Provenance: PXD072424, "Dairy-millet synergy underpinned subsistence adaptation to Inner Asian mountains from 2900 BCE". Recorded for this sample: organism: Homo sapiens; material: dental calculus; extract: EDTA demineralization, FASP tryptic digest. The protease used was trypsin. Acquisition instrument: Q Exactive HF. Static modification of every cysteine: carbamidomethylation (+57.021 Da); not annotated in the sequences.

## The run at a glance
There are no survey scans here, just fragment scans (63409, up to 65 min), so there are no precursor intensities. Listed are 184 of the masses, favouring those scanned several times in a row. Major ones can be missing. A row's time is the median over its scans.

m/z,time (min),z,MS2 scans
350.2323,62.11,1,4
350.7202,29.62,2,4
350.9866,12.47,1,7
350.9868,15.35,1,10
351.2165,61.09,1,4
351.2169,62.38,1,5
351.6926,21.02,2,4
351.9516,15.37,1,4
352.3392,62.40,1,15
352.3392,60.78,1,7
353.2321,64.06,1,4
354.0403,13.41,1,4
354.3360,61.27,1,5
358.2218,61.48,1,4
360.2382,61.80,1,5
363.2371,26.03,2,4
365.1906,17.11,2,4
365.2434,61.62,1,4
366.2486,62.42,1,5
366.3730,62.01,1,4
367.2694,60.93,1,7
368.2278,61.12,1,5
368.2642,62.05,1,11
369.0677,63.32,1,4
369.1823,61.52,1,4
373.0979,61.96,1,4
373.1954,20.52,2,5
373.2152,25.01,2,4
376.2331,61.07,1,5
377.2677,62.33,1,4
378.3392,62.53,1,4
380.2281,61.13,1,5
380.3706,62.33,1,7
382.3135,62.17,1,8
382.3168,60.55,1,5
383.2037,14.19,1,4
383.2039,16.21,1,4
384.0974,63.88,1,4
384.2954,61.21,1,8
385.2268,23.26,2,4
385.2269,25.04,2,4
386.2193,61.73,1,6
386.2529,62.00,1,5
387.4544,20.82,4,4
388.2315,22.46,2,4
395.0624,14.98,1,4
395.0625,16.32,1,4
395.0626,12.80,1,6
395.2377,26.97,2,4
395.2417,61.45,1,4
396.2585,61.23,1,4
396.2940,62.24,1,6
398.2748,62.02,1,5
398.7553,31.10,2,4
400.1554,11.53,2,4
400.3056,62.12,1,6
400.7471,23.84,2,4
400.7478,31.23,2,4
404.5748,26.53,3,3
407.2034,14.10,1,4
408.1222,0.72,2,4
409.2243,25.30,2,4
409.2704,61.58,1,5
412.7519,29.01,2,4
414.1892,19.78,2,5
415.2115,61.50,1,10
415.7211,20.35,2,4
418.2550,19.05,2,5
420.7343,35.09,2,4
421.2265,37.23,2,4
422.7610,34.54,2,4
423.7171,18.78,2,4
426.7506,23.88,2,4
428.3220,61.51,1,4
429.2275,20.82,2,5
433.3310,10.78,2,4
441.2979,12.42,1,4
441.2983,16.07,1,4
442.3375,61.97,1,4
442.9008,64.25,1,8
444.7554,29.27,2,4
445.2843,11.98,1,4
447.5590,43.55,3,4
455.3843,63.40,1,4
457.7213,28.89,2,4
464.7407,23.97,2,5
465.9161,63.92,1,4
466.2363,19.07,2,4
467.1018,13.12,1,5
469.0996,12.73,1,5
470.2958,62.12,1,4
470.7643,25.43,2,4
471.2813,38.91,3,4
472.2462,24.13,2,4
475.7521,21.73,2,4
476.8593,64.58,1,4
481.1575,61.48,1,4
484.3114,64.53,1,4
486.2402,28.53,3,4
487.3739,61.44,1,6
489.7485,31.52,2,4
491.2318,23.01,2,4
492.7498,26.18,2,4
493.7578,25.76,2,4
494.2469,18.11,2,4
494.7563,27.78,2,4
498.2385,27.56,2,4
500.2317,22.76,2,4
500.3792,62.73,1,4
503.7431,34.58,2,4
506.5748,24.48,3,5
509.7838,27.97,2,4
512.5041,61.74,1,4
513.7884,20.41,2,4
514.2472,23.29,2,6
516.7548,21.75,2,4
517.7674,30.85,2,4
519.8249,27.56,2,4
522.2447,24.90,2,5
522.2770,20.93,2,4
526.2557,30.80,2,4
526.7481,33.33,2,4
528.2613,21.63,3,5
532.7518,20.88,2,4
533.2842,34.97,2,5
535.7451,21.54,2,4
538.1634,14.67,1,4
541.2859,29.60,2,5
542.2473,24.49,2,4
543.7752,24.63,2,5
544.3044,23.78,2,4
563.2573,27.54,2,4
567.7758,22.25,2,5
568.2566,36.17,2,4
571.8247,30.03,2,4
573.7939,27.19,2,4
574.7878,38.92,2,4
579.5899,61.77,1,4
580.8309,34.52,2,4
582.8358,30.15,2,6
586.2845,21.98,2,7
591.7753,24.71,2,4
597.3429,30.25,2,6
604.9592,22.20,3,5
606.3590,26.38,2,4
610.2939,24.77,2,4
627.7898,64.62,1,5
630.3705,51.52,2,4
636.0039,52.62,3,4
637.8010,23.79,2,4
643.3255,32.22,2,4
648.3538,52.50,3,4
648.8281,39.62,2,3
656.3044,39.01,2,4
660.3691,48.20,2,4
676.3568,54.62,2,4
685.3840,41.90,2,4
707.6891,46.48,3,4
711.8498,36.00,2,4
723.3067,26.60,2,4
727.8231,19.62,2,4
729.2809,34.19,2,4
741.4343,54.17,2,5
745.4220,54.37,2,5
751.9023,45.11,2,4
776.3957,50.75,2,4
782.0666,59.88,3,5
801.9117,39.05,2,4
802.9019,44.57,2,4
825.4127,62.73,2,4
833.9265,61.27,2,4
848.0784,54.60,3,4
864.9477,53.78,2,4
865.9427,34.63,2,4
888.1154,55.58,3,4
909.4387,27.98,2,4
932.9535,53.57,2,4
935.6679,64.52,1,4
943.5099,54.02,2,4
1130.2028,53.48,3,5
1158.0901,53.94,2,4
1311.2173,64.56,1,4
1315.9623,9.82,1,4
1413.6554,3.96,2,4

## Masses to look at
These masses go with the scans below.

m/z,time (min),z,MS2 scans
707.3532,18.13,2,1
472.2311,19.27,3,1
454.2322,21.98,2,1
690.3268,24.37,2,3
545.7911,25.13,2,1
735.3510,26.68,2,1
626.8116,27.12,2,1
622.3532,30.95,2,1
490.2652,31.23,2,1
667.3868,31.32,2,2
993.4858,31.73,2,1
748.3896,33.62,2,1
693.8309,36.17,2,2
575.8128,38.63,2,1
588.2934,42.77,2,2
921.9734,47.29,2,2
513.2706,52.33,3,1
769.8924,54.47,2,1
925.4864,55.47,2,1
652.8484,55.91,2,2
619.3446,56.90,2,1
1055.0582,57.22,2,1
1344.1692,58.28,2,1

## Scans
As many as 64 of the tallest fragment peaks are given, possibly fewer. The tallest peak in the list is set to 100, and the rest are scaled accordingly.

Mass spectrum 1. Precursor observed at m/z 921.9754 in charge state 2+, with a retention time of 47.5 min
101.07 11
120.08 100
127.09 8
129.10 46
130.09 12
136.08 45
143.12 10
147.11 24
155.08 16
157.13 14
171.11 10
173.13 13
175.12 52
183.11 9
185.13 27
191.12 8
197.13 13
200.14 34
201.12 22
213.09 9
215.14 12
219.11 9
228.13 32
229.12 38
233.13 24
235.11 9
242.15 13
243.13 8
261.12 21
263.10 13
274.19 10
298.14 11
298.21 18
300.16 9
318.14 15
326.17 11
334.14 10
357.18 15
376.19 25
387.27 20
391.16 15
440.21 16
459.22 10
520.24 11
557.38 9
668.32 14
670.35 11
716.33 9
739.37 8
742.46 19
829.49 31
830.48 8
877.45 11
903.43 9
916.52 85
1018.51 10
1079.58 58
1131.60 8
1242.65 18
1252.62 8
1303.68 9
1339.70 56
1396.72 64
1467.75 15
Peptide call: IDFAGPYYSSGQAVLVR - very high
Matched peaks: [(101.07, "imm. Q"), (120.08, "imm. F"), (127.09, "GP-CO internal"), (136.08, "imm. Y"), (143.12, "AV-CO internal"), (155.08, "GP internal"), (171.11, "AV internal"), (175.12, "y1"), (191.12, "FA-CO internal"), (201.12, "a2"), (219.11, "FA internal"), (229.12, "b2"), (233.13, "PY-CO internal"), (235.11, "DF-CO internal"), (261.12, "PY internal"), (263.10, "DF internal"), (274.19, "y2"), (318.14, "GPY internal"), (334.14, "DFA internal"), (376.19, "b3"), (387.27, "y3"), (391.16, "DFAG internal"), (557.38, "y5"), (670.35, "y12²⁺"), (742.46, "y7"), (829.49, "y8"), (916.52, "y9"), (1079.58, "y10"), (1242.65, "y11"), (1339.70, "y12"), (1396.72, "y13"), (1467.75, "y14")]

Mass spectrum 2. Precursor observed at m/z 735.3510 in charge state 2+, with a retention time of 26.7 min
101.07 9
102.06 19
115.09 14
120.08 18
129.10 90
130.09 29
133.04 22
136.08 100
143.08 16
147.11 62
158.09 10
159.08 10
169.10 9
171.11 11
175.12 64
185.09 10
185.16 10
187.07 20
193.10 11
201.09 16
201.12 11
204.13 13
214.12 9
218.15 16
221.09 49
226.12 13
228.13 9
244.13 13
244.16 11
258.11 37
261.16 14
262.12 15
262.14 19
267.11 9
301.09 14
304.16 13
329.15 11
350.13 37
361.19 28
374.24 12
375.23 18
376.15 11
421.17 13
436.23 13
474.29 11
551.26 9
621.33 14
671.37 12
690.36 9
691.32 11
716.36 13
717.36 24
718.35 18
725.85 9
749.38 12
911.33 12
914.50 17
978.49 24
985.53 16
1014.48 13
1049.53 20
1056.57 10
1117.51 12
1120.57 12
Peptide call: YGQ[Deamidated]AATQQM[Oxidation]VLDK - very high
Matched peaks: [(101.07, "imm. Q"), (129.10, "y1-H2O"), (130.09, "y1-NH3"), (136.08, "imm. Y"), (147.11, "y1"), (193.10, "a2"), (221.09, "b2"), (244.13, "y2-H2O"), (258.11, "GQ[Deamidated]A internal"), (329.15, "GQ[Deamidated]AA internal"), (350.13, "b3"), (375.23, "y3"), (421.17, "b4"), (474.29, "y4"), (621.33, "y5"), (749.38, "y6"), (978.49, "y8"), (985.53, "y9-CH4SO"), (1049.53, "y9"), (1056.57, "y10-CH4SO"), (1120.57, "y10")]

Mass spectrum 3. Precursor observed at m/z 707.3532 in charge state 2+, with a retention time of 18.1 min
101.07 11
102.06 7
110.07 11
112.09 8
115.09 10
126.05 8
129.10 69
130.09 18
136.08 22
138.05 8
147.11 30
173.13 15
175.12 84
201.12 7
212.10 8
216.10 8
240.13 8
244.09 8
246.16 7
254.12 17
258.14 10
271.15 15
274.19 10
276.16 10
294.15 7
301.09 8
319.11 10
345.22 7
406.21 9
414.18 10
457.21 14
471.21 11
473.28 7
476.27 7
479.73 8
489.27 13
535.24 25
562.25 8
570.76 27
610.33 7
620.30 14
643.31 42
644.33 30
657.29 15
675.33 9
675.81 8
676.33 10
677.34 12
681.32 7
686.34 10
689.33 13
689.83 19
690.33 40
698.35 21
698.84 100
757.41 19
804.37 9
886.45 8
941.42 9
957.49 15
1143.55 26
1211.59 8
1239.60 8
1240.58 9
Peptide call: NRGEAEFHQAVR - very high
Matched peaks: [(101.07, "imm. Q"), (102.06, "imm. E"), (110.07, "imm. H"), (112.09, "imm. R-NH3"), (175.12, "y1"), (254.12, "b2-NH3"), (271.15, "b2"), (274.19, "y2"), (345.22, "y3"), (457.21, "b4"), (471.21, "b8²⁺"), (473.28, "y4"), (535.24, "b9²⁺"), (562.25, "b10-NH3²⁺"), (570.76, "b10²⁺"), (610.33, "y5"), (620.30, "b11²⁺"), (657.29, "b6"), (698.35, "p-H2O²⁺"), (698.84, "p-NH3²⁺"), (757.41, "y6"), (804.37, "b7"), (886.45, "y7"), (941.42, "b8"), (957.49, "y8"), (1143.55, "y10"), (1211.59, "a11"), (1239.60, "b11")]

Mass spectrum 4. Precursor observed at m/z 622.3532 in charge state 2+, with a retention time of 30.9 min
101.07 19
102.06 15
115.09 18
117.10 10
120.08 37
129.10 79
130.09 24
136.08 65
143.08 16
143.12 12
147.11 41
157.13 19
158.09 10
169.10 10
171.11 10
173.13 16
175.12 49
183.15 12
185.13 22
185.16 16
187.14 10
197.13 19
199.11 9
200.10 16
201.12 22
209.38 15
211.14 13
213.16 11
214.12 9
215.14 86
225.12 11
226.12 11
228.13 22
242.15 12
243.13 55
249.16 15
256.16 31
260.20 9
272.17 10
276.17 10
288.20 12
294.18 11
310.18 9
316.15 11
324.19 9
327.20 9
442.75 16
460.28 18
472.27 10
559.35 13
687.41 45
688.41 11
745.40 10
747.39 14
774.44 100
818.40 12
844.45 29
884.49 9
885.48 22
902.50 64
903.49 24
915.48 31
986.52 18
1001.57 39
Peptide call: EIVQSGAVAITR - very high
Matched peaks: [(101.07, "imm. Q"), (102.06, "a1"), (158.09, "y1-NH3"), (175.12, "y1"), (215.14, "a2"), (225.12, "b2-H2O"), (228.13, "GAV internal"), (242.15, "AVA internal"), (243.13, "b2"), (276.17, "y2"), (324.19, "b3-H2O"), (442.75, "y9-H2O²⁺"), (460.28, "y4"), (559.35, "y5"), (687.41, "y7"), (774.44, "y8"), (884.49, "y9-H2O"), (885.48, "y9-NH3"), (902.50, "y9"), (1001.57, "y10")]

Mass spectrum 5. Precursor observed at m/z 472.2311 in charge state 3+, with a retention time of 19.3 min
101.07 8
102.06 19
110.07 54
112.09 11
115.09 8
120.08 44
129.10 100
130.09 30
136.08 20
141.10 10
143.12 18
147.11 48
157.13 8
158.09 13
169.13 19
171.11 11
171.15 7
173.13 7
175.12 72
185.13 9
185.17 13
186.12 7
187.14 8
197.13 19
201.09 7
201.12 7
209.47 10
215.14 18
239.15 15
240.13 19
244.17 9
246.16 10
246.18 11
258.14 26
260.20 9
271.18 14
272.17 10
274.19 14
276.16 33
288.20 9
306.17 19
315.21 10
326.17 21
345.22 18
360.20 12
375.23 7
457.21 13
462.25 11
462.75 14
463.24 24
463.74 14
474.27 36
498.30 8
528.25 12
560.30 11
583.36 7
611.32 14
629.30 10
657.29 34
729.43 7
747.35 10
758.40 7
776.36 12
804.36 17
Against scan 3, the neutral mass is about 0.98 Da heavier. Recurring here: that scan's b4, b6, b7, y1, y2 and y3. Shifted by that mass: scan 3's y4 to 474.27, y5 to 611.32, y6 to 758.40.
Peptide call: NRGEAEFHQ[Deamidated]AVR - very high
Matched peaks: [(102.06, "imm. E"), (110.07, "imm. H"), (112.09, "imm. R-NH3"), (120.08, "imm. F"), (158.09, "y1-NH3"), (175.12, "y1"), (274.19, "y2"), (306.17, "y5²⁺"), (345.22, "y3"), (457.21, "b4"), (474.27, "y4"), (528.25, "b5"), (611.32, "y5"), (629.30, "a6"), (657.29, "b6"), (758.40, "y6"), (776.36, "a7"), (804.36, "b7")]

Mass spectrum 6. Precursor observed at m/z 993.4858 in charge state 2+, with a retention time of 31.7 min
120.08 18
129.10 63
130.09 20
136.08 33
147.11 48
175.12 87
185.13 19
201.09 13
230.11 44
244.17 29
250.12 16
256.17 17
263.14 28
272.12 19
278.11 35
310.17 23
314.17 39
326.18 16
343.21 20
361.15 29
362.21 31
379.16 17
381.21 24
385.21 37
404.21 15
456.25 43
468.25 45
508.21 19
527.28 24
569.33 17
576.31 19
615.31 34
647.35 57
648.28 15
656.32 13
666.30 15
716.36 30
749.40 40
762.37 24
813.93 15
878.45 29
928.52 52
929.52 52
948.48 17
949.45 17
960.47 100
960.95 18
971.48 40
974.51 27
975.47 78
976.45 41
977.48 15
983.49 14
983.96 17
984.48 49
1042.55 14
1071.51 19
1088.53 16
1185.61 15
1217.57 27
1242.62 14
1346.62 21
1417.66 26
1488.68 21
Peptide call: IAAELAAEEQPTDATASAAR - high
Matched peaks: [(175.12, "y1"), (185.13, "b2"), (230.11, "ASA internal"), (256.17, "b3"), (272.12, "AAE internal"), (314.17, "AEL internal"), (385.21, "b4"), (569.33, "b6"), (576.31, "y6"), (647.35, "y7"), (762.37, "y8"), (960.47, "y10"), (984.48, "p-H2O²⁺"), (1071.51, "y11-NH3"), (1088.53, "y11"), (1217.57, "y12"), (1346.62, "y13"), (1417.66, "y14"), (1488.68, "y15")]

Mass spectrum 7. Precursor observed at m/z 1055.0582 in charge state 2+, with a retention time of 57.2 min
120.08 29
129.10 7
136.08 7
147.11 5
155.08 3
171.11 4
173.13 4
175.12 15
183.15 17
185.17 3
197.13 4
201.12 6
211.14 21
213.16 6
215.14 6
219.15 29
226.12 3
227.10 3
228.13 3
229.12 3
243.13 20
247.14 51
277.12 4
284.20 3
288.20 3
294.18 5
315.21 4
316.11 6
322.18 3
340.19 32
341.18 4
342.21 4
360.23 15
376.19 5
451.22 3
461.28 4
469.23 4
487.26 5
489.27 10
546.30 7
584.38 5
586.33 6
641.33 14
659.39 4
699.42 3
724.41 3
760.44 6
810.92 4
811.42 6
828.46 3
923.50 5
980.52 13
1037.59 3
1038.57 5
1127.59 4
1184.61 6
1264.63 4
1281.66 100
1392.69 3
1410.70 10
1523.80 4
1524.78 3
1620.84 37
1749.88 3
Peptide call: FVIEPLEPGFGYTLGNSLR - very high
Matched peaks: [(120.08, "imm. F"), (136.08, "imm. Y"), (155.08, "PG internal"), (171.11, "LG internal"), (173.13, "SL-CO internal"), (175.12, "y1"), (183.15, "PL-CO internal"), (185.17, "VI-CO internal"), (197.13, "TL-H2O internal"), (201.12, "SL internal"), (211.14, "PL internal"), (213.16, "VI internal"), (215.14, "TL internal"), (219.15, "a2"), (227.10, "EP internal"), (243.13, "IE internal"), (247.14, "b2"), (288.20, "y2"), (322.18, "IEP-H2O internal"), (340.19, "IEP internal"), (342.21, "VIE internal"), (360.23, "b3"), (461.28, "a4"), (469.23, "EPLE internal"), (489.27, "b4"), (546.30, "y5"), (586.33, "b5"), (641.33, "y12²⁺"), (659.39, "y6"), (699.42, "b6"), (760.44, "y7"), (810.92, "y15²⁺"), (811.42, "y15²⁺ 13C"), (828.46, "b7"), (923.50, "y8"), (980.52, "y9"), (1127.59, "y10"), (1184.61, "y11"), (1264.63, "y12-NH3"), (1281.66, "y12"), (1392.69, "y13-H2O"), (1410.70, "y13"), (1523.80, "y14"), (1620.84, "b15"), (1749.88, "y16")]

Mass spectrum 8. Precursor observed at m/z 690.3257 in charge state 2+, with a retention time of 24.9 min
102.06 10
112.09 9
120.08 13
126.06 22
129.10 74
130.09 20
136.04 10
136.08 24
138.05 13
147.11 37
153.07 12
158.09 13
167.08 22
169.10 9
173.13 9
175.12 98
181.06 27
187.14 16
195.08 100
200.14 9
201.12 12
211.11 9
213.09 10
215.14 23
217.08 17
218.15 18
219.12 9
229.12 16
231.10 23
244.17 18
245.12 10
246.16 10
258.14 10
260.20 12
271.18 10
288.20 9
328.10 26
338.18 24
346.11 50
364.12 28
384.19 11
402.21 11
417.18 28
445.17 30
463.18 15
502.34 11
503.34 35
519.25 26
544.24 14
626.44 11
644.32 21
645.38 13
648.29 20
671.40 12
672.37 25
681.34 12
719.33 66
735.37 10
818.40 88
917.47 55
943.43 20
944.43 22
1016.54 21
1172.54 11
Peptide call: ESM[Oxidation]VVVAEGATDR - very high
Matched peaks: [(102.06, "a1"), (112.09, "imm. R-NH3"), (158.09, "y1-NH3"), (175.12, "y1"), (217.08, "b2"), (346.11, "b3-H2O"), (364.12, "b3"), (445.17, "b4-H2O"), (463.18, "b4"), (519.25, "y5"), (544.24, "b5-H2O"), (648.29, "y6"), (719.33, "y7"), (818.40, "y8"), (917.47, "y9"), (1016.54, "y10")]

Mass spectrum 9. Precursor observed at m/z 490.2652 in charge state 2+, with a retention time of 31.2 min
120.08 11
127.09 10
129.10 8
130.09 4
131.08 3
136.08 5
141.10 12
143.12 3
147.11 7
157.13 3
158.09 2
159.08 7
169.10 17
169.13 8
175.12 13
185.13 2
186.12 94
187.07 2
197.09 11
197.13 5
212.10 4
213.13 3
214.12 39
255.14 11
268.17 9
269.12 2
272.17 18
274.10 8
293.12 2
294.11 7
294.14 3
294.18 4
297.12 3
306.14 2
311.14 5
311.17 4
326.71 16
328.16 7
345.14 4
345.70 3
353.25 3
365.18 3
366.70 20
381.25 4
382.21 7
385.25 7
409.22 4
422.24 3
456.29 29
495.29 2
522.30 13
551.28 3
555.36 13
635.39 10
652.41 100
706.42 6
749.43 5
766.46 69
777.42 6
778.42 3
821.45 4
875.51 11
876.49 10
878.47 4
Peptide call: TGDIALAYR - high or TGDAILAYR - very low
Matched peaks (top candidate): [(131.08, "a2"), (136.08, "imm. Y"), (158.09, "y1-NH3"), (159.08, "b2"), (175.12, "y1"), (274.10, "b3"), (409.22, "y3"), (522.30, "y4"), (706.42, "y6"), (821.45, "y7"), (878.47, "y8")]
Likely also present: NVNPVALPR/2 at m/z 490.29, with b2 214.12, y2 272.17, b3 328.16, y3 385.25, y4 456.29, y5 555.36, y6 652.41, y7 766.46

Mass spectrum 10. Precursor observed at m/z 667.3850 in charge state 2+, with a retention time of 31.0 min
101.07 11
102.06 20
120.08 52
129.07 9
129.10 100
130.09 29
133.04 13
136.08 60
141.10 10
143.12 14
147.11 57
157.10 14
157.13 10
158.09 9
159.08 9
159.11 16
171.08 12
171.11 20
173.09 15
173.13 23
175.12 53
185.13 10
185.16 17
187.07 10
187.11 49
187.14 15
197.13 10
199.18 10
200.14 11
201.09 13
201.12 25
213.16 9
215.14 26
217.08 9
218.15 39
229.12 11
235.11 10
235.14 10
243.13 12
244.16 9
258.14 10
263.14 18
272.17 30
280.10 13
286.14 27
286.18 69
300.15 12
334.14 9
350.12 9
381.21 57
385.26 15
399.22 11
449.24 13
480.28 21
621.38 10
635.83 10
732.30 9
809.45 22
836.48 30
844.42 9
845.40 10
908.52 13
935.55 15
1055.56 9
Peptide call: VGELVSQHVIPR - very high
Matched peaks: [(101.07, "imm. Q"), (102.06, "imm. E"), (129.10, "a2"), (157.10, "b2"), (158.09, "y1-NH3"), (175.12, "y1"), (258.14, "a3"), (272.17, "y2"), (286.14, "b3"), (300.15, "GEL internal"), (381.21, "b4-H2O"), (385.26, "y3"), (399.22, "b4"), (480.28, "b5-H2O"), (621.38, "y5"), (836.48, "y7"), (935.55, "y8")]

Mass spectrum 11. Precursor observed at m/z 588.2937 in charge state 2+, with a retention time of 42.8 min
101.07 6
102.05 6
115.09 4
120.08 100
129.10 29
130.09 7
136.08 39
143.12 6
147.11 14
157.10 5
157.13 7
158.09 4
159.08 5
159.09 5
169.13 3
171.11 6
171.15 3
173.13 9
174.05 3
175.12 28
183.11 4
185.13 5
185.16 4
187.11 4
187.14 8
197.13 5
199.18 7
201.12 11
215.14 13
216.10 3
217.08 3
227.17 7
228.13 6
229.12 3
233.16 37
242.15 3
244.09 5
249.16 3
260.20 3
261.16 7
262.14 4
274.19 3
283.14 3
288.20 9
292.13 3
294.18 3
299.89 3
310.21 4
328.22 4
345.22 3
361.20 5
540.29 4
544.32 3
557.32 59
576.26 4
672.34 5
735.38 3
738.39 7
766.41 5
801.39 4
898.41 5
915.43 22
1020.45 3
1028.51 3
Peptide call: FLNEDPWVR - very high
Matched peaks: [(102.05, "imm. E"), (120.08, "imm. F"), (158.09, "y1-NH3"), (159.09, "imm. W"), (175.12, "y1"), (216.10, "NE-CO internal"), (228.13, "LN internal"), (233.16, "a2"), (244.09, "NE internal"), (261.16, "b2"), (274.19, "y2"), (540.29, "y4-NH3"), (557.32, "y4"), (672.34, "y5"), (801.39, "y6"), (898.41, "y7-NH3"), (915.43, "y7"), (1028.51, "y8")]

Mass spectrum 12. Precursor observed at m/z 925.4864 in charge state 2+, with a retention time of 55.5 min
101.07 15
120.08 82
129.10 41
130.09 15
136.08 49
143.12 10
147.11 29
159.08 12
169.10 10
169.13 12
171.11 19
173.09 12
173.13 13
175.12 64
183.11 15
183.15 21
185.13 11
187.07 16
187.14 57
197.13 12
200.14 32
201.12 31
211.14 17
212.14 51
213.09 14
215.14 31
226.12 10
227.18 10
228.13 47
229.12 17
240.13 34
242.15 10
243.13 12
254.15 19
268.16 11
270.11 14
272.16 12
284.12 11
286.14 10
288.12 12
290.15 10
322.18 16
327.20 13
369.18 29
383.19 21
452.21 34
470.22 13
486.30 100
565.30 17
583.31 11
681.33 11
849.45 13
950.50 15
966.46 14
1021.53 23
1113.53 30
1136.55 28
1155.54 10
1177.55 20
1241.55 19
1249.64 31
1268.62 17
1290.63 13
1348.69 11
Peptide call: TIGETVLDATFTDPLTR - very high
Matched peaks: [(120.08, "imm. F"), (175.12, "y1"), (187.14, "a2"), (197.13, "b2-H2O"), (215.14, "b2"), (254.15, "b3-H2O"), (270.11, "GET-H2O internal"), (272.16, "b3"), (288.12, "GET internal"), (383.19, "b4-H2O"), (486.30, "y4"), (583.31, "b6-H2O"), (849.45, "y7"), (950.50, "y8"), (1021.53, "y9"), (1136.55, "y10"), (1249.64, "b12"), (1348.69, "y12")]

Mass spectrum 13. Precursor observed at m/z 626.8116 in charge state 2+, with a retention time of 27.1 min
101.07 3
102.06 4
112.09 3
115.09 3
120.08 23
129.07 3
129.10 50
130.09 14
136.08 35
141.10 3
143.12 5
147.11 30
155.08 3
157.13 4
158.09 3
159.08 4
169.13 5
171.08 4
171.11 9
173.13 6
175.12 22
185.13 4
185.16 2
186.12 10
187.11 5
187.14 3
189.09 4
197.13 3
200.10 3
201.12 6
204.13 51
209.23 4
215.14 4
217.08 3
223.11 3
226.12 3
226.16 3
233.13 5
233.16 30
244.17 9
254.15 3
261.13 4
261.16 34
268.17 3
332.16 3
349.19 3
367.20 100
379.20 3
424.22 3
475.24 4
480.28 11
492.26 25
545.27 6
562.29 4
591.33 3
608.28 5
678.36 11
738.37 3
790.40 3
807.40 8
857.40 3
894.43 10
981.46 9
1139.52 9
Peptide call: IGTSSESVPGYR - very high
Matched peaks: [(102.06, "imm. E"), (112.09, "imm. R-NH3"), (136.08, "imm. Y"), (143.12, "a2"), (158.09, "y1-NH3"), (171.11, "b2"), (175.12, "y1"), (244.17, "a3"), (254.15, "b3-H2O"), (492.26, "y4"), (678.36, "y6"), (807.40, "y7"), (894.43, "y8"), (981.46, "y9"), (1139.52, "y11")]

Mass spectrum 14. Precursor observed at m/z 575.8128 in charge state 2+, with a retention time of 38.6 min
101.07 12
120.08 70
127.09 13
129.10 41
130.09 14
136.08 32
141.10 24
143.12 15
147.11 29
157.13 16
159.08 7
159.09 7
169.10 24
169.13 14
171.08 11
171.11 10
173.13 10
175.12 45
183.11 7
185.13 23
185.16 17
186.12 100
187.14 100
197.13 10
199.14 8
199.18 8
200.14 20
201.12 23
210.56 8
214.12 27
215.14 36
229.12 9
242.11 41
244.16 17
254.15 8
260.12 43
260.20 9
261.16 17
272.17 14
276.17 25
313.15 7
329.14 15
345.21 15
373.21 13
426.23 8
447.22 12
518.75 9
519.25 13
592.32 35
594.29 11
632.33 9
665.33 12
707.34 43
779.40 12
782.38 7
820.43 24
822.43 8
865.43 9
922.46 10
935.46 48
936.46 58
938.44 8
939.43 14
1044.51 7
Peptide call: not identified

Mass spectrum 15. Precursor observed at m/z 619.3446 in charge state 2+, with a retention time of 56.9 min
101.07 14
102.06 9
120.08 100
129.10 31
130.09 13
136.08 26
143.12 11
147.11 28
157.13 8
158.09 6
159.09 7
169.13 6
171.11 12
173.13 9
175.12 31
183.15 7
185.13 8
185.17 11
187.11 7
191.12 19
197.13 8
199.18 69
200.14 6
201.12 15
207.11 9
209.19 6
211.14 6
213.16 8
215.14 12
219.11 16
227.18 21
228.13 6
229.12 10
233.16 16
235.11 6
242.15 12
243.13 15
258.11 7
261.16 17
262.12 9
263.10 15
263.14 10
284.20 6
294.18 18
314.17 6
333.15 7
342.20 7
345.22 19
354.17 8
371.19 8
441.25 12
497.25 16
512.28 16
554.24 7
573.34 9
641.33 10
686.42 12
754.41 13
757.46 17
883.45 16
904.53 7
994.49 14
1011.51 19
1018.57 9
Peptide call: IIQELEAFFK - very high
Matched peaks: [(101.07, "imm. Q"), (102.06, "imm. E"), (120.08, "imm. F"), (129.10, "y1-H2O"), (130.09, "y1-NH3"), (147.11, "y1"), (199.18, "a2"), (227.18, "b2"), (294.18, "y2"), (314.17, "LEA internal"), (371.19, "IQE internal"), (441.25, "y3"), (497.25, "y8-H2O²⁺"), (512.28, "y4"), (641.33, "y5"), (754.41, "y6"), (883.45, "y7"), (994.49, "y8-NH3"), (1011.51, "y8")]

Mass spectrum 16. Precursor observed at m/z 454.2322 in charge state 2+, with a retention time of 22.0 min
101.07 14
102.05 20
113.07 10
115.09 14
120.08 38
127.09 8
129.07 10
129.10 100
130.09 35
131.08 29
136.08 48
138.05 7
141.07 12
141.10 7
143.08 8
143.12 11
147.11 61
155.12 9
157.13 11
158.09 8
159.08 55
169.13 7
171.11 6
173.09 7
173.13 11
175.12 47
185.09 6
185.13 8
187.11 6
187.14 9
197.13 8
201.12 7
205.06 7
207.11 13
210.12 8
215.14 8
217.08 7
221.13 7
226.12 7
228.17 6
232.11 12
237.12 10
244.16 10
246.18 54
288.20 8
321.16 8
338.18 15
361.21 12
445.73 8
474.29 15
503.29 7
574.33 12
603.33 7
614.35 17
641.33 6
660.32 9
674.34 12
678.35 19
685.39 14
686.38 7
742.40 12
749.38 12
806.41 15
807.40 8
Peptide call: TGAGM[Oxidation]LDVK - very high
Matched peaks: [(129.10, "y1-H2O"), (130.09, "y1-NH3"), (131.08, "a2"), (141.07, "b2-H2O"), (147.11, "y1"), (159.08, "b2"), (228.17, "y2-H2O"), (246.18, "y2"), (361.21, "y3"), (474.29, "y4"), (614.35, "y6-CH4SO"), (678.35, "y6"), (685.39, "y7-CH4SO"), (742.40, "y8-CH4SO"), (749.38, "y7"), (806.41, "y8")]

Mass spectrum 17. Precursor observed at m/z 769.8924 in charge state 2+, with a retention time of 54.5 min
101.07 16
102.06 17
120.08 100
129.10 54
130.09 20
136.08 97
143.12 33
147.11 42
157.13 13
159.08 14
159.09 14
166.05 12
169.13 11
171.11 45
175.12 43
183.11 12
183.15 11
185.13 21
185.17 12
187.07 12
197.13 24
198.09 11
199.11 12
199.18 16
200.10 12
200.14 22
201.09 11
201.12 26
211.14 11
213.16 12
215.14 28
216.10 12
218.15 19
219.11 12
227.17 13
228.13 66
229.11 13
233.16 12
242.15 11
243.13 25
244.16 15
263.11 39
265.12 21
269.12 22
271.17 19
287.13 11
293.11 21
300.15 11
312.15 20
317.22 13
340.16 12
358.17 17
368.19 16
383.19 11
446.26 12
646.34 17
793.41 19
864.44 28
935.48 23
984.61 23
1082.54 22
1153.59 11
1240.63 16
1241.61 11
Peptide call: VAGASAFAAFAQ[Deamidated]EVAK - very high
Matched peaks: [(102.06, "imm. E"), (120.08, "imm. F"), (129.10, "y1-H2O"), (130.09, "y1-NH3"), (143.12, "a2"), (147.11, "y1"), (171.11, "b2"), (198.09, "GAS-H2O internal"), (200.10, "AGA internal"), (200.14, "a3"), (201.12, "y2-NH3"), (216.10, "GAS internal"), (218.15, "y2"), (228.13, "b3"), (287.13, "AGAS internal"), (300.15, "EVA internal"), (317.22, "y3"), (368.19, "b5-H2O"), (446.26, "y4"), (646.34, "y6"), (793.41, "y7"), (864.44, "y8"), (935.48, "y9"), (1082.54, "y10"), (1153.59, "y11"), (1240.63, "y12")]

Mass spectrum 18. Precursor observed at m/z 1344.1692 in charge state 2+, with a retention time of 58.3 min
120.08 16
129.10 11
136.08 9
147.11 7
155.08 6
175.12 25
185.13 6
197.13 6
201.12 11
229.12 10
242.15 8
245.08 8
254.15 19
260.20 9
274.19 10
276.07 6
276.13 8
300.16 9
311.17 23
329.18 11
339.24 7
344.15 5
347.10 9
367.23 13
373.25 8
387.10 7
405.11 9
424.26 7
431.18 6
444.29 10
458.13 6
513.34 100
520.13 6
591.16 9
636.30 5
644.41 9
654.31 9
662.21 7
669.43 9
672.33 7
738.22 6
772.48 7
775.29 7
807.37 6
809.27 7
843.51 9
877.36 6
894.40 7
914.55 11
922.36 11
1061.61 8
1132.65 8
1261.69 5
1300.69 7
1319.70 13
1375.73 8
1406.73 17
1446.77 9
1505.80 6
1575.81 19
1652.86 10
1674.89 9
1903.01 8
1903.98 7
Peptide call: AIDECDAFIFVSPEYNFGVPGVLK - high
Matched peaks: [(120.08, "imm. F"), (129.10, "y1-H2O"), (136.08, "imm. Y"), (147.11, "y1"), (185.13, "b2"), (254.15, "GVP internal"), (260.20, "y2"), (300.16, "b3"), (311.17, "GVPG internal"), (347.10, "CDA internal"), (367.23, "PGVL internal"), (387.10, "DEC-H2O internal"), (405.11, "DEC internal"), (513.34, "y5"), (520.13, "DECD internal"), (669.43, "y7"), (775.29, "b7"), (922.36, "b8"), (1319.70, "y12"), (1406.73, "y13"), (1505.80, "y14"), (1652.86, "y15")]

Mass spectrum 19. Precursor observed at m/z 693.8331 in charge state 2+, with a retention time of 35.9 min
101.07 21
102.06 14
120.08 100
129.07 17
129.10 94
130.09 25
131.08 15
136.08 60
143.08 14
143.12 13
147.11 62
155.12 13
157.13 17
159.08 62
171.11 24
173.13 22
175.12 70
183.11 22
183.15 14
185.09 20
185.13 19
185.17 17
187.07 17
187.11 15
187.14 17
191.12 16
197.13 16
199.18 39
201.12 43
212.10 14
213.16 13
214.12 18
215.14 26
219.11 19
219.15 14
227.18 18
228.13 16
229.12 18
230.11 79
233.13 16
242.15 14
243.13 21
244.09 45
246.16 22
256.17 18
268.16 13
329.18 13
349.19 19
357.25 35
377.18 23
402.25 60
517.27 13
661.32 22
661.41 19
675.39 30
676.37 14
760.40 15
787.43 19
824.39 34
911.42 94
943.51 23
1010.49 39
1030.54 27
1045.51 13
Peptide call: SAAFVSYGSDGGIR - very high
Matched peaks: [(120.08, "imm. F"), (131.08, "a2"), (136.08, "imm. Y"), (159.08, "b2"), (175.12, "y1"), (212.10, "b3-H2O"), (228.13, "GGI internal"), (230.11, "b3"), (349.19, "a4"), (377.18, "b4"), (402.25, "y4"), (517.27, "y5"), (661.32, "y7"), (824.39, "y8"), (911.42, "y9"), (1010.49, "y10")]

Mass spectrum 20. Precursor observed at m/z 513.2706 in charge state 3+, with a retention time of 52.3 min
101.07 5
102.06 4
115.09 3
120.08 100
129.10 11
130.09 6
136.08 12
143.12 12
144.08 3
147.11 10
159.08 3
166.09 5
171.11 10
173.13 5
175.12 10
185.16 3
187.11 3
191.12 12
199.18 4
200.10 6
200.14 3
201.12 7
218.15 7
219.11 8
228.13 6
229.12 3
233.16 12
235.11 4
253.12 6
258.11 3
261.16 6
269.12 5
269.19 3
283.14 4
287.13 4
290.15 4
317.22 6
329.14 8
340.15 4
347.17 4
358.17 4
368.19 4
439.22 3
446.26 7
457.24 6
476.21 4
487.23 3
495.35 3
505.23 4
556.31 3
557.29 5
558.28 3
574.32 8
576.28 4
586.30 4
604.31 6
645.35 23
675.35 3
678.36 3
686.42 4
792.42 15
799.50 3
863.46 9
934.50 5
Against scan 17, the neutral mass is about 0.98 Da lighter. The peaks in common include that scan's b2, b3, y1, y2, y3 and y4. Moved by the same mass: that scan's y6 to 645.35, y7 to 792.42, y8 to 863.46, y9 to 934.50.
Peptide call: VAGASAFAAFAQEVAK - very high
Matched peaks: [(101.07, "imm. Q"), (102.06, "imm. E"), (120.08, "imm. F"), (129.10, "y1-H2O"), (130.09, "y1-NH3"), (143.12, "a2"), (147.11, "y1"), (159.08, "AS internal"), (171.11, "b2"), (191.12, "AF-CO internal"), (200.10, "AQ internal"), (200.14, "a3"), (201.12, "y2-NH3"), (218.15, "y2"), (219.11, "AF internal"), (228.13, "b3"), (229.12, "EV internal"), (258.11, "QE internal"), (287.13, "AGAS internal"), (290.15, "AFA internal"), (317.22, "y3"), (329.14, "AQE internal"), (347.17, "FAQ internal"), (368.19, "b5-H2O"), (439.22, "b6-H2O"), (446.26, "y4"), (457.24, "b6"), (556.31, "y5-H2O"), (557.29, "y5-NH3"), (574.32, "y5"), (586.30, "b7-H2O"), (604.31, "b7"), (645.35, "y6"), (675.35, "b8"), (792.42, "y7"), (863.46, "y8"), (934.50, "y9")]

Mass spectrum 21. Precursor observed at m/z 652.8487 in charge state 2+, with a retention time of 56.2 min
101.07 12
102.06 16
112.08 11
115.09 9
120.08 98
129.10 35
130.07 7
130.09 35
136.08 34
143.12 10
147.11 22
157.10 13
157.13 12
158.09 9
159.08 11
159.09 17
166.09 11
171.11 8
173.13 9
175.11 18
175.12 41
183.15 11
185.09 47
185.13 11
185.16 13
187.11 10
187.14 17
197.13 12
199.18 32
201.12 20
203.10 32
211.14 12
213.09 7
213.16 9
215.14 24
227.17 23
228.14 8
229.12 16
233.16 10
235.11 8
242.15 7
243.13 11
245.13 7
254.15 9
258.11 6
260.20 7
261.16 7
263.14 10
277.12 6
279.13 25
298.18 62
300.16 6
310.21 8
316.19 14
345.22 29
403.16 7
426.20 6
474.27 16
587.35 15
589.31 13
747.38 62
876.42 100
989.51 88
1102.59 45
Peptide call: TTLLECLEGLR - very high
Matched peaks: [(102.06, "imm. E"), (143.12, "GL-CO internal"), (158.09, "y1-NH3"), (171.11, "GL internal"), (175.11, "a2"), (175.12, "y1"), (185.09, "b2-H2O"), (187.14, "TL-CO internal"), (197.13, "TL-H2O internal"), (199.18, "LL-CO internal"), (203.10, "b2"), (215.14, "TL internal"), (227.17, "LL internal"), (243.13, "LE internal"), (298.18, "b3-H2O"), (300.16, "LEG internal"), (316.19, "b3"), (345.22, "y3"), (403.16, "LEC internal"), (474.27, "y4"), (587.35, "y5"), (747.38, "y6"), (876.42, "y7"), (989.51, "y8"), (1102.59, "y9")]

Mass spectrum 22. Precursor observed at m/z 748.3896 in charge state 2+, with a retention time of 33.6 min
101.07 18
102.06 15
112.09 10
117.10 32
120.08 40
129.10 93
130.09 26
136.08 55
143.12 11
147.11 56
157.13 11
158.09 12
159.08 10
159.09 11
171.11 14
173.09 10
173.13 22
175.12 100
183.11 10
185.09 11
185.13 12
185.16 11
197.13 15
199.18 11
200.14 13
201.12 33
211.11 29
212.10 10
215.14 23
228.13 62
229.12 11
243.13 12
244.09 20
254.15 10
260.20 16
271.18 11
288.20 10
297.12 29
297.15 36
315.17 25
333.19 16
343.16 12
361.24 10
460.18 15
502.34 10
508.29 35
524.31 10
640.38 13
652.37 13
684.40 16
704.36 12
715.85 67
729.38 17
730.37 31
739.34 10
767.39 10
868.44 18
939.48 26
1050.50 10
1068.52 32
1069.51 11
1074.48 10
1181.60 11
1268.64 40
Peptide call: VQSIEATDQYTLK - very high
Matched peaks: [(101.07, "imm. Q"), (102.06, "imm. E"), (129.10, "y1-H2O"), (130.09, "y1-NH3"), (136.08, "imm. Y"), (147.11, "y1"), (200.14, "a2"), (211.11, "b2-NH3"), (228.13, "b2"), (260.20, "y2"), (297.15, "b3-H2O"), (315.17, "b3"), (361.24, "y3"), (524.31, "y4"), (652.37, "y5"), (729.38, "b7"), (767.39, "y6"), (868.44, "y7"), (939.48, "y8"), (1050.50, "y9-H2O"), (1068.52, "y9"), (1181.60, "y10"), (1268.64, "y11")]

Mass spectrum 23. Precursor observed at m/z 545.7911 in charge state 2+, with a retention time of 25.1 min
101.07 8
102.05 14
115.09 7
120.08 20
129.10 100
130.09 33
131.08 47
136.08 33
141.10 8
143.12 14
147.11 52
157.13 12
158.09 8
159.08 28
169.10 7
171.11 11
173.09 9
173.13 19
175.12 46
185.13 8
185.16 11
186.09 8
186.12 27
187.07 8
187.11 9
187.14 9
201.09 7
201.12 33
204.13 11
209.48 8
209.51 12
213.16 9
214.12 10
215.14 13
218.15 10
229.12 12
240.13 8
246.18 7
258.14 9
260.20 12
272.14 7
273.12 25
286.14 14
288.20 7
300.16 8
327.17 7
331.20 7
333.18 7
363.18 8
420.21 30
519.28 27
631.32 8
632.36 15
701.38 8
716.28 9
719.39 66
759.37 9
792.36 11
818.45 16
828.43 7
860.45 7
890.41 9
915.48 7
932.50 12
Peptide call: SANVSLVGSEK - very high
Matched peaks: [(102.05, "imm. E"), (129.10, "y1-H2O"), (130.09, "y1-NH3"), (131.08, "a2"), (147.11, "y1"), (159.08, "b2"), (258.14, "y2-H2O"), (273.12, "b3"), (363.18, "y3"), (420.21, "y4"), (519.28, "y5"), (632.36, "y6"), (701.38, "y7-H2O"), (719.39, "y7"), (818.45, "y8"), (915.48, "y9-NH3"), (932.50, "y9")]

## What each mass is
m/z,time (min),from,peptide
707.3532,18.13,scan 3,NRGEAEFHQAVR
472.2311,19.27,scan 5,NRGEAEFHQ[Deamidated]AVR
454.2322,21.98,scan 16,TGAGM[Oxidation]LDVK
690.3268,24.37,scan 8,ESM[Oxidation]VVVAEGATDR
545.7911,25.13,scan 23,SANVSLVGSEK
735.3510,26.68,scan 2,YGQ[Deamidated]AATQQM[Oxidation]VLDK
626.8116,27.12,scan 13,IGTSSESVPGYR
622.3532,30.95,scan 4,EIVQSGAVAITR
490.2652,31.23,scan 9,TGDIALAYR
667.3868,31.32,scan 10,VGELVSQHVIPR
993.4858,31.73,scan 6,IAAELAAEEQPTDATASAAR
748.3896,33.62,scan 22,VQSIEATDQYTLK
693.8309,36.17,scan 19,SAAFVSYGSDGGIR
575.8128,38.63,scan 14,unknown
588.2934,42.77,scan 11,FLNEDPWVR
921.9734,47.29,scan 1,IDFAGPYYSSGQAVLVR
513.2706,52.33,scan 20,VAGASAFAAFAQEVAK
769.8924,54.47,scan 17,VAGASAFAAFAQ[Deamidated]EVAK
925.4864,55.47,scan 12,TIGETVLDATFTDPLTR
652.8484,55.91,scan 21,TTLLECLEGLR
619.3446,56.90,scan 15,IIQELEAFFK
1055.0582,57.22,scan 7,FVIEPLEPGFGYTLGNSLR
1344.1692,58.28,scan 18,AIDECDAFIFVSPEYNFGVPGVLK